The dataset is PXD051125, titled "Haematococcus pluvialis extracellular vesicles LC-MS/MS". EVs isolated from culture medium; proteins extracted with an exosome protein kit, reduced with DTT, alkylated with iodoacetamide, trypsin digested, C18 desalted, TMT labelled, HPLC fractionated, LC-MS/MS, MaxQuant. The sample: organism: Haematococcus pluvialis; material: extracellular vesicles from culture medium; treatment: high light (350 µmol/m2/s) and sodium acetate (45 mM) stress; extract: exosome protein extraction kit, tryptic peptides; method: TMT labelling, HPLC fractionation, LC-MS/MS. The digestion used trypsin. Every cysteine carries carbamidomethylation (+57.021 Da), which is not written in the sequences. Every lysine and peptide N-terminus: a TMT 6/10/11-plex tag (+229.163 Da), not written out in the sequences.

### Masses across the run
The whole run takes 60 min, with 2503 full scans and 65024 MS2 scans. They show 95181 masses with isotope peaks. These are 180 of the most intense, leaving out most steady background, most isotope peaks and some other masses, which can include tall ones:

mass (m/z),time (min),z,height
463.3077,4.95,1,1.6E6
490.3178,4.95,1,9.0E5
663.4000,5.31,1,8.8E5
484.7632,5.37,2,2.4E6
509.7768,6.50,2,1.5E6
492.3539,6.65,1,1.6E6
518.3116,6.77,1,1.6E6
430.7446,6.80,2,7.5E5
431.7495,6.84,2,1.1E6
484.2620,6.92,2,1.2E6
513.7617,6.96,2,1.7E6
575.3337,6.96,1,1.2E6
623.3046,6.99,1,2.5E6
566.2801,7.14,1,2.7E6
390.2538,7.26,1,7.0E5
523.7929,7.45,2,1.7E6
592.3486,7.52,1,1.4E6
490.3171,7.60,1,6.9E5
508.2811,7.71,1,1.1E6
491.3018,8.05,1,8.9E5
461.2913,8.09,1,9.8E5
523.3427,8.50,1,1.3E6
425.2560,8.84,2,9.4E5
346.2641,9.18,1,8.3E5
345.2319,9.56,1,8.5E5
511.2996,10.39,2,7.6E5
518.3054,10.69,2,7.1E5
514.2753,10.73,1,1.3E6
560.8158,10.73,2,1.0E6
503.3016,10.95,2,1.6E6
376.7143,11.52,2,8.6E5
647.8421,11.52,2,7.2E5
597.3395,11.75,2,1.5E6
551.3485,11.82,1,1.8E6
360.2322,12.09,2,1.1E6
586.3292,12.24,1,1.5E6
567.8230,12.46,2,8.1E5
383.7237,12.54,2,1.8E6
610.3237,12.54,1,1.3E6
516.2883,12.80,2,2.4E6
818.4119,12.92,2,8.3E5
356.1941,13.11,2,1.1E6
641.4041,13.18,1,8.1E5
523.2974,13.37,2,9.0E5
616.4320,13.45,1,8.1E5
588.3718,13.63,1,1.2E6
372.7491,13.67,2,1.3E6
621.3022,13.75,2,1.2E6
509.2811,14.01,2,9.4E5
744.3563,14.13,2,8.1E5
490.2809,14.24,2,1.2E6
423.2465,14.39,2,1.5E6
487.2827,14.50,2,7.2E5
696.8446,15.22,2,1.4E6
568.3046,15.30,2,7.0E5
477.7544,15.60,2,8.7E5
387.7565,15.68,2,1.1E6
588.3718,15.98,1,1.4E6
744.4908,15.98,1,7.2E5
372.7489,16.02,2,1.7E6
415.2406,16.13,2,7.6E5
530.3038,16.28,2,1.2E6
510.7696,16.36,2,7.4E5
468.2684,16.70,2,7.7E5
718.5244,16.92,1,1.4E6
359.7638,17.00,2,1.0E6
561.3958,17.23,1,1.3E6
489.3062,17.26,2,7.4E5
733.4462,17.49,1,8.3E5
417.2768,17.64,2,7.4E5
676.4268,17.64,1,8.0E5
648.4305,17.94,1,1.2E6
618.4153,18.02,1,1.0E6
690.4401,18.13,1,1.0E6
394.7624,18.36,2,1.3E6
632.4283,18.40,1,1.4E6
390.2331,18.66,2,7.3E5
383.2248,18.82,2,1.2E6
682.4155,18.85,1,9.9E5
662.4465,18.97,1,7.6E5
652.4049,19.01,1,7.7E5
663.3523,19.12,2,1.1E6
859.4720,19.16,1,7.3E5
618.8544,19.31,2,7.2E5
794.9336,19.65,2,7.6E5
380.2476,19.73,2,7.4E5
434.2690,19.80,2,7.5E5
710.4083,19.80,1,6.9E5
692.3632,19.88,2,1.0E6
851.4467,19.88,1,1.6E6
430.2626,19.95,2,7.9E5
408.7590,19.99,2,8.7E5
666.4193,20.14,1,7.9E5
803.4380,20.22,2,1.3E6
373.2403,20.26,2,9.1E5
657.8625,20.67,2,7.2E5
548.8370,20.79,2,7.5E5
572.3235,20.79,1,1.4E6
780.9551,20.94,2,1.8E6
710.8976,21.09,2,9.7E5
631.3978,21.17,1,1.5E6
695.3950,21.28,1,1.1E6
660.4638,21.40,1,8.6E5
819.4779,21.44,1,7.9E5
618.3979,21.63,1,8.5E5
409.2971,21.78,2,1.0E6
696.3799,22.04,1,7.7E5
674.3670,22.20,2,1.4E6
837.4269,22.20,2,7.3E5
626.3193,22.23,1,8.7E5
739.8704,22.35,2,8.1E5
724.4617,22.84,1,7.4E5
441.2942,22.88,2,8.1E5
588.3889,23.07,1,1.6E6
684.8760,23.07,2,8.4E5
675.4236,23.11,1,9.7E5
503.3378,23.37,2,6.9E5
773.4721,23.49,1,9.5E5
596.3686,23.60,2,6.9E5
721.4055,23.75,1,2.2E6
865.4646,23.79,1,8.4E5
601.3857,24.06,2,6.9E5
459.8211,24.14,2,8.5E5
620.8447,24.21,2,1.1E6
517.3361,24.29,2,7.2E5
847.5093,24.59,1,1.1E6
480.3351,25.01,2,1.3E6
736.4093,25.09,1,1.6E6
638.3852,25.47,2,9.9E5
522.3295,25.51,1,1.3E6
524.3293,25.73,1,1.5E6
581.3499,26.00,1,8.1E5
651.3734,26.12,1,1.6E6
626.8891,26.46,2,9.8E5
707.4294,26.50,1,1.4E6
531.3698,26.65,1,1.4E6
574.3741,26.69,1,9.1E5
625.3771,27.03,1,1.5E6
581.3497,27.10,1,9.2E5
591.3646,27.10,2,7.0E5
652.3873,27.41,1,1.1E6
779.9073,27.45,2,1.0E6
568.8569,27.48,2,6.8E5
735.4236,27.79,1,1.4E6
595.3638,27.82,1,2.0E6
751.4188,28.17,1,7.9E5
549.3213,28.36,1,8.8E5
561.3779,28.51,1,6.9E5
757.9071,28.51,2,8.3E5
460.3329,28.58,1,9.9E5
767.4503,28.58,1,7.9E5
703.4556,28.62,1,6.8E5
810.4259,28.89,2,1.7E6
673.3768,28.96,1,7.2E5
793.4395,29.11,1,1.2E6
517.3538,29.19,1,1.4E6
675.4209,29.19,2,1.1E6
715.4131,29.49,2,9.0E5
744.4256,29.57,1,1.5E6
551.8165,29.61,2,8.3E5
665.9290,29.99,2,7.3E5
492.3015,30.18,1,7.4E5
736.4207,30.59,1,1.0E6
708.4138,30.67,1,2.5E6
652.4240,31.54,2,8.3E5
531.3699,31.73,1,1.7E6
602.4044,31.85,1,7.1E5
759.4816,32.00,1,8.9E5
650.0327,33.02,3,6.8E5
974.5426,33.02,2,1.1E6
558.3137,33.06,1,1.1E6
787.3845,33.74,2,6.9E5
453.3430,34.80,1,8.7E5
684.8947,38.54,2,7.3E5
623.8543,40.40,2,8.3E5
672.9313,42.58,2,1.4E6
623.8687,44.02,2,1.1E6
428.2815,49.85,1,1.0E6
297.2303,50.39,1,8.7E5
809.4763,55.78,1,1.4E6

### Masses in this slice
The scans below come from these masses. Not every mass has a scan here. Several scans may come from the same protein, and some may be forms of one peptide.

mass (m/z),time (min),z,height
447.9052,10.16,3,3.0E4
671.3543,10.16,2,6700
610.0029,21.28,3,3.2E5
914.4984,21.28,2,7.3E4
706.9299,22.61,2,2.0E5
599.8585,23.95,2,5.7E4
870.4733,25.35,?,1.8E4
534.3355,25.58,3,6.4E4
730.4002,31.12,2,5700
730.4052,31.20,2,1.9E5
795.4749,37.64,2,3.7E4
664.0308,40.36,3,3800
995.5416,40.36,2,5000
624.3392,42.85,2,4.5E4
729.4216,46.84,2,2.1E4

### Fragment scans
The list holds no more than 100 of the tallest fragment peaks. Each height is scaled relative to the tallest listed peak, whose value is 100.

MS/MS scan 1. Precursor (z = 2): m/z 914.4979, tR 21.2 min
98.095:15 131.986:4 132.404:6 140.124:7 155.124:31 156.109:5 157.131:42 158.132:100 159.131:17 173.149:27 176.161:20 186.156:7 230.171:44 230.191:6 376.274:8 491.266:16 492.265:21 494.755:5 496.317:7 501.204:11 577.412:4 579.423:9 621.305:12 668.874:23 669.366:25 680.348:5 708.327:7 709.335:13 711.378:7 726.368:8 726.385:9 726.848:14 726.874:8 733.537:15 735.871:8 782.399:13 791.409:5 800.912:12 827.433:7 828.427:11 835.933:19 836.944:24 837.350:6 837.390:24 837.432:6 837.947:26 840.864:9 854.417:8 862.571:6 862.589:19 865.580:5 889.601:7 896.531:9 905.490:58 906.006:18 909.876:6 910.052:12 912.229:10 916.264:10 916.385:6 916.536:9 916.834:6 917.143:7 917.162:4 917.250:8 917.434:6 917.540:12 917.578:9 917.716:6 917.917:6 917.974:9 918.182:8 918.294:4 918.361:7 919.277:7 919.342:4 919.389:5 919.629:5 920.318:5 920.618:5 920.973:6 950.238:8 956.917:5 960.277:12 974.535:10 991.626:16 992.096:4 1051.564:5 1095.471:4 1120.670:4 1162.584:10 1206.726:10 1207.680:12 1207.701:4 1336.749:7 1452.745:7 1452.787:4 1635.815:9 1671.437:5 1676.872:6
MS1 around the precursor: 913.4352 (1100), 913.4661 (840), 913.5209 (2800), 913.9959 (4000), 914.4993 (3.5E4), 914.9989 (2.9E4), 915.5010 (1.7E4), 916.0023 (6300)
Possible peptides:
- FDESEEEKK, probability 99%
Peak labels: 230.171 -> whole tag | 376.274 -> y1 | 492.265 -> b2 | 496.317 -> y4 2+ | 621.305 -> b3 | 668.874 -> y7 2+ | 680.348 -> a4 | 708.327 -> b4 | 726.385 -> y8 2+ | 726.874 -> b8 2+ | 733.537 -> y2 | 837.390 -> b5 | 862.571 -> y3 | 905.490 -> p-H2O 2+ | 991.626 -> y4 | 1095.471 -> b7 | 1120.670 -> y5 | 1207.701 -> y6 | 1336.749 -> y7 | 1452.745 -> b8

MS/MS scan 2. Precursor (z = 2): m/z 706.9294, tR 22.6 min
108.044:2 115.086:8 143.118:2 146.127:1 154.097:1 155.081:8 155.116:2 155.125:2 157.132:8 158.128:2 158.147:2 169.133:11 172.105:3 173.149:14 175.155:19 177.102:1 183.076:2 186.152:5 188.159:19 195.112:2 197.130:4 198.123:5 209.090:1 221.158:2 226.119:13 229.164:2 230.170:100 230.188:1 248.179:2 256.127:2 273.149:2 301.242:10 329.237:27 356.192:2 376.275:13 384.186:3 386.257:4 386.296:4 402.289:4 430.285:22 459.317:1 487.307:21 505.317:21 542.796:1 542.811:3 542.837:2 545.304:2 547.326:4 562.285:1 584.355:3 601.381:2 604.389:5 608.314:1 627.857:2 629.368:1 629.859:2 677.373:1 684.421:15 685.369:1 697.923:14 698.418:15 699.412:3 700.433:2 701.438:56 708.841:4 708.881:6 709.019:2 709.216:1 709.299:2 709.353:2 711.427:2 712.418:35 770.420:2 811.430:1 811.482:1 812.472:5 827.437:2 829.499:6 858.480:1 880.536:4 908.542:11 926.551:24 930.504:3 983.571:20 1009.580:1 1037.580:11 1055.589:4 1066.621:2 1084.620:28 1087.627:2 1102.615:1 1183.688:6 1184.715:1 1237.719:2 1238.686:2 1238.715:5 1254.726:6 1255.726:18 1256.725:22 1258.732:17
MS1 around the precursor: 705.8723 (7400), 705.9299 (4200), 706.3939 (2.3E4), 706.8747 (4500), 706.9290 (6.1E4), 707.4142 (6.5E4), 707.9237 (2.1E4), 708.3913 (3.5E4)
Possible peptides:
- VTGPQPVEK, probability 99%
Peak labels: 155.081 -> int GP | 169.133 -> int PV-CO | 197.130 -> int PV | 198.123 -> int PQ-CO | 226.119 -> int PQ | 230.170 -> whole tag | 256.127 -> int TGP | 301.242 -> a1 | 329.237 -> b1 | 376.275 -> y1 | 384.186 -> int TGPQ | 402.289 -> a2 | 430.285 -> b2 | 459.317 -> a3 | 487.307 -> b3 | 505.317 -> y2 | 542.811 -> y8 2+ | 584.355 -> b4 | 604.389 -> y3 | 684.421 -> a5 | 697.923 -> p-H2O 2+ | 698.418 -> p-NH3 2+ | 701.438 -> y4 | 712.418 -> b5 | 811.482 -> y5-H2O | 812.472 -> y5-NH3 | 829.499 -> y5 | 908.542 -> b7 | 926.551 -> y6 | 983.571 -> y7 | 1009.580 -> a8 | 1037.580 -> b8 | 1084.620 -> y8

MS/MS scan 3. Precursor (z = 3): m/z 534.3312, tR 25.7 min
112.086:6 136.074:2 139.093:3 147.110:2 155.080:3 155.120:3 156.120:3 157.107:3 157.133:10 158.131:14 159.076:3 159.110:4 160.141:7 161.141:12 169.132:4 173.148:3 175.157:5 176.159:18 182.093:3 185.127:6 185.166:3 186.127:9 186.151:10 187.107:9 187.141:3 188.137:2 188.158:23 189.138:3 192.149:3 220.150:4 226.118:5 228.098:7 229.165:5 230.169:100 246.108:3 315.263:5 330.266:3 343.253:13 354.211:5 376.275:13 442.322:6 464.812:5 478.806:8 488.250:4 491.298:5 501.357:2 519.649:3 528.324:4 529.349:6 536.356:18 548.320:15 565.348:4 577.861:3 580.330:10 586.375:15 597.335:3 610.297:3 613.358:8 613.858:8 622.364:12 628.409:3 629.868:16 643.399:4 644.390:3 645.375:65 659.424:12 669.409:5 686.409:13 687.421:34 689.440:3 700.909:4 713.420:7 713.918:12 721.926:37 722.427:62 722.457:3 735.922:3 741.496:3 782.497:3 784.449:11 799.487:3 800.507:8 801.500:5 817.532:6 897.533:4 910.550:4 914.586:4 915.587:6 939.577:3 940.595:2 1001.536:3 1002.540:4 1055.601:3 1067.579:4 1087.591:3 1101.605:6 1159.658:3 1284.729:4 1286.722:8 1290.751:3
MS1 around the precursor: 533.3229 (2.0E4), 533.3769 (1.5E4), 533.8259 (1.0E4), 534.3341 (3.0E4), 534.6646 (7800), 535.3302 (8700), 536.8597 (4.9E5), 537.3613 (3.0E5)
Possible peptides:
- IVSGTLRPGDK, probability 99%
Peak labels: 112.086 -> R-NH3 immonium | 228.098 -> int SGT-H2O | 230.169 -> whole tag | 246.108 -> int SGT | 343.253 -> b1 | 376.275 -> y1 | 442.322 -> b2 | 478.806 -> b7 2+ | 491.298 -> y2 | 501.357 -> a3 | 528.324 -> p-H2O 3+ | 529.349 -> b3 | 548.320 -> y3 | 580.330 -> y9 2+ | 586.375 -> b4 | 613.358 -> b10 2+ | 613.858 -> b10 2+ isotope | 629.868 -> y10 2+ | 645.375 -> y4 | 659.424 -> a5 | 669.409 -> b5-H2O | 687.421 -> b5 | 782.497 -> b6-H2O | 784.449 -> y5-NH3 | 800.507 -> b6 | 897.533 -> y6-NH3 | 939.577 -> b7-NH3 | 1055.601 -> y8-NH3 | 1159.658 -> y9

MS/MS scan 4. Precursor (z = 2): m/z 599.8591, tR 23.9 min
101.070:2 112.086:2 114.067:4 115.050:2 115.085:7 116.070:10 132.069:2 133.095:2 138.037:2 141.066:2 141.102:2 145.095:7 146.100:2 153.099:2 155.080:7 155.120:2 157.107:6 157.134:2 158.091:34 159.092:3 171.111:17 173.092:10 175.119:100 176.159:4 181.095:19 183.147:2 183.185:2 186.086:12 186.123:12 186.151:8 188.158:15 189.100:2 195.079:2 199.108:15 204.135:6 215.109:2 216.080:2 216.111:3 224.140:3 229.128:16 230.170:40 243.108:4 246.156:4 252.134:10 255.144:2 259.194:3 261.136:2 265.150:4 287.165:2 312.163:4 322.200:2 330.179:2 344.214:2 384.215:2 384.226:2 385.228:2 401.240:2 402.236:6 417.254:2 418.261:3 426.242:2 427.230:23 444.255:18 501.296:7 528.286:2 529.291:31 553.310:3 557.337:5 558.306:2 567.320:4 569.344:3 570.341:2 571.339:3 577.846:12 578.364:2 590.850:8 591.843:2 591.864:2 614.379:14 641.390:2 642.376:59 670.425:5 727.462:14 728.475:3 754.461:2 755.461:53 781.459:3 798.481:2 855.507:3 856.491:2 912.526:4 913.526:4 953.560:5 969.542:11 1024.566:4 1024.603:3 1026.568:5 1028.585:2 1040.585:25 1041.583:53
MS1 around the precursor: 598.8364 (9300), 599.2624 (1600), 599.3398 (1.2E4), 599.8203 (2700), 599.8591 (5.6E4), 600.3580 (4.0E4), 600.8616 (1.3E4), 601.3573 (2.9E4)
Possible peptides:
- GGGQLIPTAR, probability 99%
Peak labels: 101.070 -> Q immonium | 112.086 -> R-NH3 immonium | 115.050 -> int GG | 155.080 -> int TA-H2O | 157.107 -> y1-H2O | 158.091 -> y1-NH3 | 171.111 -> int PT-CO | 173.092 -> int TA | 175.119 -> y1 | 181.095 -> int PT-H2O | 186.086 -> int GQ | 199.108 -> int PT | 229.128 -> y2-NH3 | 230.170 -> whole tag | 243.108 -> int GGQ | 246.156 -> y2 | 259.194 -> a1 | 330.179 -> y3-NH3 | 344.214 -> b2 | 401.240 -> b3 | 426.242 -> y4-H2O | 427.230 -> y4-NH3 | 444.255 -> y4 | 501.296 -> a4 | 529.291 -> b4 | 557.337 -> y5 | 590.850 -> p-H2O 2+ | 614.379 -> a5 | 642.376 -> b5 | 670.425 -> y6 | 727.462 -> a6 | 755.461 -> b6 | 781.459 -> y7-NH3 | 798.481 -> y7 | 855.507 -> y8 | 912.526 -> y9 | 953.560 -> b8 | 1024.603 -> b9

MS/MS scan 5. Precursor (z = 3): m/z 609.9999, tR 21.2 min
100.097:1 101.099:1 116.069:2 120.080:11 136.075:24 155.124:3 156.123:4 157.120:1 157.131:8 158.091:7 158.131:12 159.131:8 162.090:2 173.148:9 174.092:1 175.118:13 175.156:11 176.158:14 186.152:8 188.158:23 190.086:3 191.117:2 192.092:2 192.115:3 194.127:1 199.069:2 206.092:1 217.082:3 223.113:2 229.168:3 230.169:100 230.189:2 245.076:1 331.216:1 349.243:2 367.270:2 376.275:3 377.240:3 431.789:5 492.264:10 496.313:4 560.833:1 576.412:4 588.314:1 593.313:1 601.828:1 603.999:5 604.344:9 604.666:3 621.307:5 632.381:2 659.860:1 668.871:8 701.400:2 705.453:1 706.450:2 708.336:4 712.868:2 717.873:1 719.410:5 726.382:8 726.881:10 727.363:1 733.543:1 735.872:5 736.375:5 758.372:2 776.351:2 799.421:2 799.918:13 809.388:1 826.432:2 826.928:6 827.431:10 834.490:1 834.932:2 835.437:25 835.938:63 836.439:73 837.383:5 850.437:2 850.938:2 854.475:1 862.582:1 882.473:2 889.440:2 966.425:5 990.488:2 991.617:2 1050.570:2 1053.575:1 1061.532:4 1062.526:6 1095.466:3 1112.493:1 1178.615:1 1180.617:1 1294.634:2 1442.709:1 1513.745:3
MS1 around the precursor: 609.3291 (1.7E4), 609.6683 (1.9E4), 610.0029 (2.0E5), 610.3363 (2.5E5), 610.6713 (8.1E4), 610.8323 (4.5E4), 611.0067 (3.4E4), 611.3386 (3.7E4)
The same neutral mass as scan 1, in a different charge state and at about the same time. The peaks in common include scan 1's b5, b7, y1, y3, y4, y4 2+, y7 2+ and y8 2+.
Possible peptides:
- FDESEEEKK, probability 99%
Peak labels: 120.080 -> F immonium | 230.169 -> whole tag | 349.243 -> a1 | 367.270 -> y2 2+ | 376.275 -> y1 | 377.240 -> b1 | 431.789 -> y3 2+ | 492.264 -> b2 | 496.313 -> y4 2+ | 560.833 -> y5 2+ | 593.313 -> a3 | 603.999 -> p-H2O 3+ | 604.344 -> y6 2+ | 621.307 -> b3 | 659.860 -> y7-H2O 2+ | 668.871 -> y7 2+ | 708.336 -> b4 | 726.382 -> y8 2+ | 726.881 -> y8 2+ isotope | 809.388 -> a5 | 837.383 -> b5 | 862.582 -> y3 | 966.425 -> b6 | 991.617 -> y4 | 1095.466 -> b7

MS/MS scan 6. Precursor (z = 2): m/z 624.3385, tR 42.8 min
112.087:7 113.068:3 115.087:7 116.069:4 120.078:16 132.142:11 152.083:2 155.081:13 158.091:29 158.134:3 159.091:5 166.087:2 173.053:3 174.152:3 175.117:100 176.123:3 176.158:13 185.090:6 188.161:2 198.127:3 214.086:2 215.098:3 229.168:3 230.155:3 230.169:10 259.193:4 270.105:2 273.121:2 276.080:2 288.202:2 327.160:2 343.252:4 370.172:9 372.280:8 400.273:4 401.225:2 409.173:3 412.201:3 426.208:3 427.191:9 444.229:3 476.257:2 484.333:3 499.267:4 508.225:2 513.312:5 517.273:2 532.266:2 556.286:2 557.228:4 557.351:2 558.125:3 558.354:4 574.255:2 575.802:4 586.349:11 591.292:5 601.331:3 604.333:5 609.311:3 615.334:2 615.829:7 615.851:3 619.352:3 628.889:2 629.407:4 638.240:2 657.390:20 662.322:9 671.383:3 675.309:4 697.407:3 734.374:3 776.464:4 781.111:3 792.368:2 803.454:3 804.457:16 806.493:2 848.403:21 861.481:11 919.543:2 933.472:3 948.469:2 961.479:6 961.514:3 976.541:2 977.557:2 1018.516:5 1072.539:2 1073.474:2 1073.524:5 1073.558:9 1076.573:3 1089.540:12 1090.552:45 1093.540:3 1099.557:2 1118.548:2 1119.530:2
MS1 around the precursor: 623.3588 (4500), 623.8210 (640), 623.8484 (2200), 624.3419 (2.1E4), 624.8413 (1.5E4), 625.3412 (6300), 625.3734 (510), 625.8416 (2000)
Possible peptides:
- GLWAFGPDR, probability 99%
Peak labels: 112.087 -> R-NH3 immonium | 120.078 -> F immonium | 155.081 -> int GP | 158.091 -> y1-NH3 | 159.091 -> W immonium | 175.117 -> y1 | 176.123 -> y1 isotope | 230.169 -> whole tag | 259.193 -> a1 | 270.105 -> int GPD | 273.121 -> y2-NH3 | 370.172 -> y3-NH3 | 372.280 -> a2 | 400.273 -> b2 | 426.208 -> y4-H2O | 427.191 -> y4-NH3 | 558.354 -> a3 | 574.255 -> y5-NH3 | 586.349 -> b3 | 591.292 -> y5 | 615.334 -> p-H2O 2+ | 615.829 -> p-NH3 2+ | 657.390 -> b4 | 662.322 -> y6 | 776.464 -> a5 | 804.457 -> b5 | 848.403 -> y7 | 861.481 -> b6 | 961.479 -> y8 | 1073.558 -> b8

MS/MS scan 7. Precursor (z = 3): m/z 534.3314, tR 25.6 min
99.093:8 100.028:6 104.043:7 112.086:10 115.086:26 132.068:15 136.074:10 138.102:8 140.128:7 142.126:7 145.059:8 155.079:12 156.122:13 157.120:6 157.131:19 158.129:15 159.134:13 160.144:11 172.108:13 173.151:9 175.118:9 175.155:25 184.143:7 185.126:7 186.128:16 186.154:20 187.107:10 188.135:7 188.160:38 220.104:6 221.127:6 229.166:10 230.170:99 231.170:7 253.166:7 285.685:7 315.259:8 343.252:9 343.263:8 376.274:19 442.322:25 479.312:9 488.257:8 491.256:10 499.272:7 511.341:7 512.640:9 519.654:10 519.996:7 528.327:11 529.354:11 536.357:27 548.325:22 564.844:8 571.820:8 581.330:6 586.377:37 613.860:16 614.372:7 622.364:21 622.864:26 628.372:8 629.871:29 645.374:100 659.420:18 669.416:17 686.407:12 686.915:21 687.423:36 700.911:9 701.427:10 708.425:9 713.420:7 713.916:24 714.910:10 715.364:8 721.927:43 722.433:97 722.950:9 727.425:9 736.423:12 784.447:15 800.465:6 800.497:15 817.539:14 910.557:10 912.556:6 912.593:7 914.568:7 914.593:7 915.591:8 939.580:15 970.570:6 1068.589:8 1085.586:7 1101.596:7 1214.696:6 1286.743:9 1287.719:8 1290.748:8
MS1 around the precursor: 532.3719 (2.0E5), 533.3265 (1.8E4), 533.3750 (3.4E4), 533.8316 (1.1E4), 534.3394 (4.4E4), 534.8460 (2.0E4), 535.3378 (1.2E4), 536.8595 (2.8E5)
The same precursor as scan 3 and at about the same time. The peaks in common include that scan's b3, b4, b5, b6, y1, y3, y4 and y10 2+.
Possible peptides:
- IVSGTLRPGDK, probability 99%
Peak labels: 112.086 -> R-NH3 immonium | 230.170 -> whole tag | 315.259 -> a1 | 343.252 -> b1 | 376.274 -> y1 | 442.322 -> b2 | 511.341 -> b3-H2O | 528.327 -> p-H2O 3+ | 529.354 -> b3 | 548.325 -> y3 | 571.820 -> y9-NH3 2+ | 586.377 -> b4 | 629.871 -> y10 2+ | 645.374 -> y4 | 669.416 -> b5-H2O | 687.423 -> b5 | 784.447 -> y5-NH3 | 800.497 -> b6 | 914.568 -> y6 | 939.580 -> b7-NH3

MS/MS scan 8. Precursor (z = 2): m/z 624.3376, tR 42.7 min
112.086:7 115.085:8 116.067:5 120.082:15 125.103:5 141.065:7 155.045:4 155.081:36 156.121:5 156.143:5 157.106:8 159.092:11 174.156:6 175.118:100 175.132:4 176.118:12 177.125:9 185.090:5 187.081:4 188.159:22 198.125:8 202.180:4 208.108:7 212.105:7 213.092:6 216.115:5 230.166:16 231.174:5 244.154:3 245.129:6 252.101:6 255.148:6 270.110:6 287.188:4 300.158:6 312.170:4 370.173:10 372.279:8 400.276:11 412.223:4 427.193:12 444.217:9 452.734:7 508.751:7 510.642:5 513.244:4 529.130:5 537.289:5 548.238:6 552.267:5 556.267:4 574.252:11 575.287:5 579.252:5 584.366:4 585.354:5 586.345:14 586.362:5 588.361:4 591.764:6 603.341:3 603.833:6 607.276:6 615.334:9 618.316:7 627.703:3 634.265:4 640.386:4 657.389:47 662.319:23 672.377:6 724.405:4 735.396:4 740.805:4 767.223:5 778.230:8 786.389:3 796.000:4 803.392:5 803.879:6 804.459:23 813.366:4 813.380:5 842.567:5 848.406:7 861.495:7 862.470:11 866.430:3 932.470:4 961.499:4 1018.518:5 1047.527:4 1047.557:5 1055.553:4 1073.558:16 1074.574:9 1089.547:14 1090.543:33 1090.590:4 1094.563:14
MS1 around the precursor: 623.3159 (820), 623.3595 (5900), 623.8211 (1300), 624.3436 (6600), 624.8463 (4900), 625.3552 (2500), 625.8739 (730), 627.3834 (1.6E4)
The same precursor as scan 6 and at about the same time. Shared peaks include scan 6's b4, b5, b6, b8, y1, y6, y7 and y8.
Possible peptides:
- GLWAFGPDR, probability 99%
Peak labels: 112.086 -> R-NH3 immonium | 120.082 -> F immonium | 157.106 -> y1-H2O | 159.092 -> W immonium | 175.118 -> y1 | 270.110 -> int GPD | 287.188 -> b1 | 370.173 -> y3-NH3 | 372.279 -> a2 | 400.276 -> b2 | 427.193 -> y4-NH3 | 444.217 -> y4 | 574.252 -> y5-NH3 | 586.362 -> b3 | 615.334 -> p-H2O 2+ | 657.389 -> b4 | 662.319 -> y6 | 804.459 -> b5 | 848.406 -> y7 | 861.495 -> b6 | 961.499 -> y8 | 1055.553 -> b8-H2O | 1073.558 -> b8

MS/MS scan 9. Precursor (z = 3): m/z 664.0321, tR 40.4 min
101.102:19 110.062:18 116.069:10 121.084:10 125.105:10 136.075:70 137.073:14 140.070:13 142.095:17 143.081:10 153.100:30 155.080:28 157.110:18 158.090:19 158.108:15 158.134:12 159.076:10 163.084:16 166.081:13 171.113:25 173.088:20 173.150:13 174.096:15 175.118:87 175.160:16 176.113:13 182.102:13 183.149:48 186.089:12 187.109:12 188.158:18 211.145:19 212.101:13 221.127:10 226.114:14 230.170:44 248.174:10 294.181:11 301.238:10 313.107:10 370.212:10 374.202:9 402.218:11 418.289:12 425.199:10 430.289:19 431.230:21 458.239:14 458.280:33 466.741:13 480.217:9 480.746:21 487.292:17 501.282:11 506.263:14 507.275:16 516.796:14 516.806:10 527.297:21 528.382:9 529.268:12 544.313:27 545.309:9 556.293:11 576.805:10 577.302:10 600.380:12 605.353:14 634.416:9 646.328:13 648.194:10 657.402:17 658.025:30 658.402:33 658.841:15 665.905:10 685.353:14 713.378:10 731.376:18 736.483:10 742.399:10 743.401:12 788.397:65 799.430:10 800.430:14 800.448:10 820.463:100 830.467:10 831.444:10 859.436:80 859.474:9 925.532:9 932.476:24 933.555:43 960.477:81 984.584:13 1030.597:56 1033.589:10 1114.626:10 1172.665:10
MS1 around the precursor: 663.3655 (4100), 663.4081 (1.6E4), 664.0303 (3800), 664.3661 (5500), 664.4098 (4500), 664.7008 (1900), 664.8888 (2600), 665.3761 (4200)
Possible peptides:
- VESEGGATPLYIIQQR, probability 99%
Peak labels: 136.075 -> Y immonium | 158.090 -> y1-NH3 | 175.118 -> y1 | 183.149 -> int PL-CO | 211.145 -> int PL | 230.170 -> whole tag | 301.238 -> a1 | 402.218 -> y6-NH3 2+ | 430.289 -> a2 | 431.230 -> y3 | 458.280 -> b2 | 487.292 -> int PLYI | 527.297 -> b3-H2O | 544.313 -> y4 | 545.309 -> b3 | 657.402 -> y5 | 658.025 -> p-H2O 3+ | 731.376 -> b5 | 788.397 -> b6 | 820.463 -> y6 | 859.436 -> b7 | 933.555 -> y7 | 960.477 -> b8 | 1030.597 -> y8 | 1114.626 -> y9-NH3

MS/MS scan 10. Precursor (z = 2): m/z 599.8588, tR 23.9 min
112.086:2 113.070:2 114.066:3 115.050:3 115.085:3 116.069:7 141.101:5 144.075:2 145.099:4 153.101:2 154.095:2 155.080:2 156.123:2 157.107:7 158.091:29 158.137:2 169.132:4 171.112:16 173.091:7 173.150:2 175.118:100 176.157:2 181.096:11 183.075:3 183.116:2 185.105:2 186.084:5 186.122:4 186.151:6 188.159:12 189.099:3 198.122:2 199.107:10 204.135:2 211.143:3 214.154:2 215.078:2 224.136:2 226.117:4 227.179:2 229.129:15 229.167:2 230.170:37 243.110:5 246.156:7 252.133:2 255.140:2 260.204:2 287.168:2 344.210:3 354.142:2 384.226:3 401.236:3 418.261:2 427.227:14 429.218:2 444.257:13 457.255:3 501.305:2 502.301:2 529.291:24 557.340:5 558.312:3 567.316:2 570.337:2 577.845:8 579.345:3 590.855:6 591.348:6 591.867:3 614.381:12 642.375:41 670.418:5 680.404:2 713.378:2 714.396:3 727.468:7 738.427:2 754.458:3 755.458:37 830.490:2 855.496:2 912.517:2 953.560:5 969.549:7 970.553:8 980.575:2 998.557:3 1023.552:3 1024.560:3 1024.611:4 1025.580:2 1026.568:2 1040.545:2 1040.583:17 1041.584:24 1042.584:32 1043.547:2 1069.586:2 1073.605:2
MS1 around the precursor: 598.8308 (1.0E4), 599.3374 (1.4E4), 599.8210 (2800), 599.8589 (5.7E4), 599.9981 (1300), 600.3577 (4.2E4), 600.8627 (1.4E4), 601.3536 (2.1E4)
The same precursor as scan 4 and at about the same time. The peaks in common include that scan's b9, y1, y2, y4, y5, y6, y8 and y9.
Possible peptides:
- GGGQLIPTAR, probability 99%
Peak labels: 112.086 -> R-NH3 immonium | 115.050 -> int GG | 155.080 -> int TA-H2O | 157.107 -> y1-H2O | 158.091 -> y1-NH3 | 171.112 -> int PT-CO | 173.091 -> int TA | 175.118 -> y1 | 181.096 -> int PT-H2O | 199.107 -> int PT | 211.143 -> int IP | 229.129 -> y2-NH3 | 230.170 -> whole tag | 243.110 -> int GGQ | 246.156 -> y2 | 344.210 -> b2 | 401.236 -> b3 | 427.227 -> y4-NH3 | 444.257 -> y4 | 529.291 -> b4 | 557.340 -> y5 | 590.855 -> p-H2O 2+ | 591.348 -> p-NH3 2+ | 614.381 -> a5 | 642.375 -> b5 | 670.418 -> y6 | 727.468 -> a6 | 738.427 -> b6-NH3 | 755.458 -> b6 | 855.496 -> y8 | 912.517 -> y9 | 953.560 -> b8 | 1024.611 -> b9

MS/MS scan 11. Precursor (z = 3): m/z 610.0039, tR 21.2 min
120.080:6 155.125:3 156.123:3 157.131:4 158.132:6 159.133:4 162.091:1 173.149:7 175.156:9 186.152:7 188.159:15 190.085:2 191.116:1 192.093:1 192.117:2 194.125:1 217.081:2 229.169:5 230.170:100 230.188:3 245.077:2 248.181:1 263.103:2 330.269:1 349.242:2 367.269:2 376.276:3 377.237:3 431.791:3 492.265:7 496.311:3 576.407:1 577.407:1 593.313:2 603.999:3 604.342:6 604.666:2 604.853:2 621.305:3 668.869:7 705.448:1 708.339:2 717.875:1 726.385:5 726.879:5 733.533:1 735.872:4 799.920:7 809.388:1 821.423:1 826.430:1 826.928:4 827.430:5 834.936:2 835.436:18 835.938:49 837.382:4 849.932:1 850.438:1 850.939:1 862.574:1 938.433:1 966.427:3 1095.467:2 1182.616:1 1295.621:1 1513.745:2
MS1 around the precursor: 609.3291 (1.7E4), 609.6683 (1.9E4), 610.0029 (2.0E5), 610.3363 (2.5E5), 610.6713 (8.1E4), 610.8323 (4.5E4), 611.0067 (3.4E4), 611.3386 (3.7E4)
Same neutral mass as scan 1, at another charge and at about the same time. Shared peaks include scan 1's b5, b7, y1, y2, y3, y4 2+, y7 2+ and y8 2+.
Possible peptides:
- FDESEEEKK, probability 99%
Peak labels: 120.080 -> F immonium | 230.170 -> whole tag | 349.242 -> a1 | 367.269 -> y2 2+ | 376.276 -> y1 | 377.237 -> b1 | 431.791 -> y3 2+ | 492.265 -> b2 | 496.311 -> y4 2+ | 593.313 -> a3 | 603.999 -> p-H2O 3+ | 621.305 -> b3 | 668.869 -> y7 2+ | 708.339 -> b4 | 726.385 -> y8 2+ | 733.533 -> y2 | 809.388 -> a5 | 837.382 -> b5 | 862.574 -> y3 | 938.433 -> a6 | 966.427 -> b6 | 1095.467 -> b7

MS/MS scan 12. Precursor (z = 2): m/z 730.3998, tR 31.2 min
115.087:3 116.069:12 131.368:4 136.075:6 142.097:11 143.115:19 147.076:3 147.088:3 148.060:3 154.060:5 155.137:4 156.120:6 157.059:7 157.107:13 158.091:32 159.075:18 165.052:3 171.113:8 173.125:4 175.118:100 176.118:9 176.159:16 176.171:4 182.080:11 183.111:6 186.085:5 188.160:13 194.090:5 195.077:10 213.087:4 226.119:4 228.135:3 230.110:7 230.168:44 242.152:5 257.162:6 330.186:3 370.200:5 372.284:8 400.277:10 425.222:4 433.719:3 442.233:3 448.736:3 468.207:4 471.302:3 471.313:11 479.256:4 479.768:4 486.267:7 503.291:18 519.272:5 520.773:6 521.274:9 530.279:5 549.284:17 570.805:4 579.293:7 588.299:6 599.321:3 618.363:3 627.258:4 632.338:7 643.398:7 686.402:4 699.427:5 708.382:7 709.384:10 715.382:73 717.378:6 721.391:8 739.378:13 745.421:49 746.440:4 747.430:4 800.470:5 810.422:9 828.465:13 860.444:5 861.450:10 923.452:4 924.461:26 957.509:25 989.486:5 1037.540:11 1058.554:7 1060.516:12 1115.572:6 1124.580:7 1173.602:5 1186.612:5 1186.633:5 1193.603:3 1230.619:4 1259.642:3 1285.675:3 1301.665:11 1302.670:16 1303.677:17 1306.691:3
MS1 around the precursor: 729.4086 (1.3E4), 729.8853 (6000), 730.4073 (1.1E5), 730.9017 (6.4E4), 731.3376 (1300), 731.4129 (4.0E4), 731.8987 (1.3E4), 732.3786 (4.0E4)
Possible peptides:
- GLAEDIETGAVR, probability 99%
Peak labels: 157.107 -> y1-H2O | 158.091 -> y1-NH3 | 159.075 -> int TG | 171.113 -> int AV | 175.118 -> y1 | 228.135 -> int GAV | 230.168 -> whole tag | 257.162 -> y2-NH3 | 372.284 -> a2 | 400.277 -> b2 | 471.313 -> b3 | 486.267 -> y5-NH3 | 503.291 -> y5 | 632.338 -> y6 | 715.382 -> b5 | 721.391 -> p-H2O 2+ | 745.421 -> y7 | 800.470 -> a6 | 828.465 -> b6 | 860.444 -> y8 | 957.509 -> b7 | 989.486 -> y9 | 1058.554 -> b8 | 1060.516 -> y10 | 1115.572 -> b9 | 1173.602 -> y11 | 1186.612 -> b10 | 1285.675 -> b11

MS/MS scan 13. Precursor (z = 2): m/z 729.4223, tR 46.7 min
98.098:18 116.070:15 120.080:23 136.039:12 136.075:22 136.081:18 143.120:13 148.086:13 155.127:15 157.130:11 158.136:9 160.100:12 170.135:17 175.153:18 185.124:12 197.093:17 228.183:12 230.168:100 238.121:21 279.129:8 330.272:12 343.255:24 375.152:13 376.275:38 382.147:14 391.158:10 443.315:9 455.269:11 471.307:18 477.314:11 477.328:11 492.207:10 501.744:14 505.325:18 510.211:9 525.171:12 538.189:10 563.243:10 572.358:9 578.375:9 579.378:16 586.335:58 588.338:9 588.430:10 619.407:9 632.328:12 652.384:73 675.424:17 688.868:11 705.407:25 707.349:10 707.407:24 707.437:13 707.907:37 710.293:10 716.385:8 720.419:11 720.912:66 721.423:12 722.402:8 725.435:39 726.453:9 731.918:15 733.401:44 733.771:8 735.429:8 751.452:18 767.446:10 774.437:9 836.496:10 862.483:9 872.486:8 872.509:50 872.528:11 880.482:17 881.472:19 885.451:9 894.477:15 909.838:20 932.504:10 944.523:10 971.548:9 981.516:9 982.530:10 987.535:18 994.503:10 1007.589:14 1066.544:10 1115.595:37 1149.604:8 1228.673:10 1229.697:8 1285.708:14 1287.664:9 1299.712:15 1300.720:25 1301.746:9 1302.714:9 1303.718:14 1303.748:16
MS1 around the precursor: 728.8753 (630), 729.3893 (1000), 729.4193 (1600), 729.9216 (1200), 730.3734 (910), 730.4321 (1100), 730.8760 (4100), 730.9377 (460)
Possible peptides:
- LQDFFTTK, probability 99%
Peak labels: 120.080 -> F immonium | 230.168 -> whole tag | 343.255 -> b1 | 376.275 -> y1 | 391.158 -> int QDF | 443.315 -> a2 | 471.307 -> b2 | 477.328 -> y2 | 578.375 -> y3 | 586.335 -> b3 | 707.437 -> y4-H2O | 716.385 -> b4-NH3 | 720.419 -> p-H2O 2+ | 720.912 -> p-NH3 2+ | 725.435 -> y4 | 733.401 -> b4 | 862.483 -> b5-H2O | 872.509 -> y5 | 880.482 -> b5 | 981.516 -> b6 | 987.535 -> y6 | 1115.595 -> y7

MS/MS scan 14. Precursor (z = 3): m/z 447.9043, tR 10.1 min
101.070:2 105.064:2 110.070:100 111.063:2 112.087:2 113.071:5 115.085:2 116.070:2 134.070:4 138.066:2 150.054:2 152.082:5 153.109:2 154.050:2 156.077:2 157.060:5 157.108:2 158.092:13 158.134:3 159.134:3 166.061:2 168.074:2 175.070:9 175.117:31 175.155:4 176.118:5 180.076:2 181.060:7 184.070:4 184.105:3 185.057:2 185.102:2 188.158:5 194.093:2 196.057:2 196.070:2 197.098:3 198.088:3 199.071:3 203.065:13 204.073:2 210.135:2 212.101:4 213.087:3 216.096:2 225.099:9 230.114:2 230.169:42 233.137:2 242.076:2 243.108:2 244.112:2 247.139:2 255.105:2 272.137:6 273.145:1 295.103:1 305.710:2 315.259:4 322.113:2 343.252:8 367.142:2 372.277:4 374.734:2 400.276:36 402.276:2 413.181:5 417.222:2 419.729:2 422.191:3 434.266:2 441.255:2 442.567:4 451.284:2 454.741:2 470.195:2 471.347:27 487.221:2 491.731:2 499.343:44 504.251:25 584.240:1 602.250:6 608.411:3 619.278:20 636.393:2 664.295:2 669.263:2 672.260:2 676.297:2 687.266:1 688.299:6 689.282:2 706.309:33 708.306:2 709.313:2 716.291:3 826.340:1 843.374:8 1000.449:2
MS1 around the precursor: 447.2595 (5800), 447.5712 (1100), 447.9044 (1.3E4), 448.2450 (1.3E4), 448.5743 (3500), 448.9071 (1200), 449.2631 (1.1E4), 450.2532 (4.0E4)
Possible peptides:
- LGVHSDSQNR, probability 99%
Peak labels: 101.070 -> Q immonium | 110.070 -> H immonium | 112.087 -> R-NH3 immonium | 157.108 -> y1-H2O | 158.092 -> y1-NH3 | 175.070 -> int SD-CO | 175.117 -> y1 | 185.057 -> int SD-H2O | 198.088 -> int SQ-H2O | 203.065 -> int SD | 216.096 -> int SQ | 225.099 -> int HS | 230.169 -> whole tag | 243.108 -> int QN | 244.112 -> y4-NH3 2+ | 272.137 -> y2-NH3 | 315.259 -> a1 | 343.252 -> b1 | 372.277 -> a2 | 400.276 -> b2 | 413.181 -> y7-H2O 2+ | 417.222 -> y3 | 419.729 -> b6 2+ | 422.191 -> y7 2+ | 471.347 -> a3 | 487.221 -> y4-NH3 | 499.343 -> b3 | 504.251 -> y4 | 602.250 -> y5-NH3 | 608.411 -> a4 | 619.278 -> y5 | 636.393 -> b4 | 688.299 -> y6-H2O | 689.282 -> y6-NH3 | 706.309 -> y6 | 826.340 -> y7-NH3 | 843.374 -> y7

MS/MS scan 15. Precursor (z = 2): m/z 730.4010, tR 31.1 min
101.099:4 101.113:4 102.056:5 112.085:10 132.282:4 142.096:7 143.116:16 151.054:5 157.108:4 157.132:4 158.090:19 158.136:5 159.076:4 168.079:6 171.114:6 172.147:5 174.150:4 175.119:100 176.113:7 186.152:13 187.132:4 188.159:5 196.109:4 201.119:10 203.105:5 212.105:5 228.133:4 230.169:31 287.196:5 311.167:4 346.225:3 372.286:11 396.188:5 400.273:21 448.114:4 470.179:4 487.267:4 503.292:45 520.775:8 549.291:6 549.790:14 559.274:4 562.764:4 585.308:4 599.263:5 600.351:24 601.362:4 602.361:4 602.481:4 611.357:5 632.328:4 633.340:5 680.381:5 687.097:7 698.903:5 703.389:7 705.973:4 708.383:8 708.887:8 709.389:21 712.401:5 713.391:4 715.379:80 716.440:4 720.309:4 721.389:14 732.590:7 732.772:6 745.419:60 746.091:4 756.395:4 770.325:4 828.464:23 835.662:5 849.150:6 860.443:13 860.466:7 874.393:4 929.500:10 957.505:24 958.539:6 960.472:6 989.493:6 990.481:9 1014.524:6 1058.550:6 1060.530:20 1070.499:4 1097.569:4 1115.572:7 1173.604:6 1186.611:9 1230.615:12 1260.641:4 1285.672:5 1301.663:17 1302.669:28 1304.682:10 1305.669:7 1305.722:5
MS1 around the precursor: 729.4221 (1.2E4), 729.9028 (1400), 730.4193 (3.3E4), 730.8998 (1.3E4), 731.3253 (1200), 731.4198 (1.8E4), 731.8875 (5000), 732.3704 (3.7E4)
Same precursor as scan 12 and at about the same time. Recurring here: that scan's y1, y5, y6, y7, y8, y9, y10 and y11.
Possible peptides:
- GLAEDIETGAVR, probability 99%
Peak labels: 102.056 -> E immonium | 112.085 -> R-NH3 immonium | 143.116 -> int AV-CO | 157.108 -> y1-H2O | 158.090 -> y1-NH3 | 159.076 -> int TG | 171.114 -> int AV | 175.119 -> y1 | 228.133 -> int GAV | 230.169 -> whole tag | 400.273 -> b2 | 503.292 -> y5 | 600.351 -> b4 | 632.328 -> y6 | 715.379 -> b5 | 721.389 -> p-H2O 2+ | 745.419 -> y7 | 828.464 -> b6 | 860.443 -> y8 | 957.505 -> b7 | 989.493 -> y9 | 1058.550 -> b8 | 1060.530 -> y10 | 1097.569 -> b9-H2O | 1115.572 -> b9 | 1173.604 -> y11 | 1186.611 -> b10 | 1285.672 -> b11

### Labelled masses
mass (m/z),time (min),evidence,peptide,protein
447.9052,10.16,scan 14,LGVHSDSQNR,Heat shock protein 90 (A0A6A0A6F3)
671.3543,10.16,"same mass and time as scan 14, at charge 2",LGVHSDSQNR,Heat shock protein 90 (A0A6A0A6F3)
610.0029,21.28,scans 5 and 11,FDESEEEKK,Heat shock protein 90 (A0A6A0A6F3)
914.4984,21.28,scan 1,FDESEEEKK,Heat shock protein 90 (A0A6A0A6F3)
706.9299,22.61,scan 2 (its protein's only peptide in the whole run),VTGPQPVEK,A2M domain-containing protein (A0A699ZG60) (rests on one peptide)
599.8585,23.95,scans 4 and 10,GGGQLIPTAR,Tr-type G domain-containing protein (A0A6A0A0S6)
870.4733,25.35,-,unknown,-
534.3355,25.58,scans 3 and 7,IVSGTLRPGDK,Tr-type G domain-containing protein (A0A6A0A0S6)
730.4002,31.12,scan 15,GLAEDIETGAVR,Tr-type G domain-containing protein (A0A6A0A0S6)
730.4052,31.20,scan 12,GLAEDIETGAVR,Tr-type G domain-containing protein (A0A6A0A0S6)
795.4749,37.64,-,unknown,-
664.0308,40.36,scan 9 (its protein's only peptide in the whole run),VESEGGATPLYIIQQR,Proteasome assembly chaperone 2 (A0A699ZWR8) (rests on one peptide)
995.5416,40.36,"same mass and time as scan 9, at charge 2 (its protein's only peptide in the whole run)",VESEGGATPLYIIQQR,Proteasome assembly chaperone 2 (A0A699ZWR8) (rests on one peptide)
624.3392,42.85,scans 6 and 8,GLWAFGPDR,Tr-type G domain-containing protein (A0A6A0A0S6)
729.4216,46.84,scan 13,LQDFFTTK,Tr-type G domain-containing protein (A0A6A0A0S6)

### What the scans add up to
- Scans 1, 5, 11 and 14: 2 peptides of Heat shock protein 90 (HaLaN_26538, A0A6A0A6F3, Haematococcus lacustris). These scans cover residues 386-395 and 490-498 of its 669 residues.
- Scans 3, 4, 6, 7, 8, 10, 12, 13 and 15: 5 peptides of Tr-type G domain-containing protein (HaLaN_22980, A0A6A0A0S6, Haematococcus lacustris). These scans cover residues 21-31, 114-125, 133-140, 150-158 and 201-210 of its 369 residues.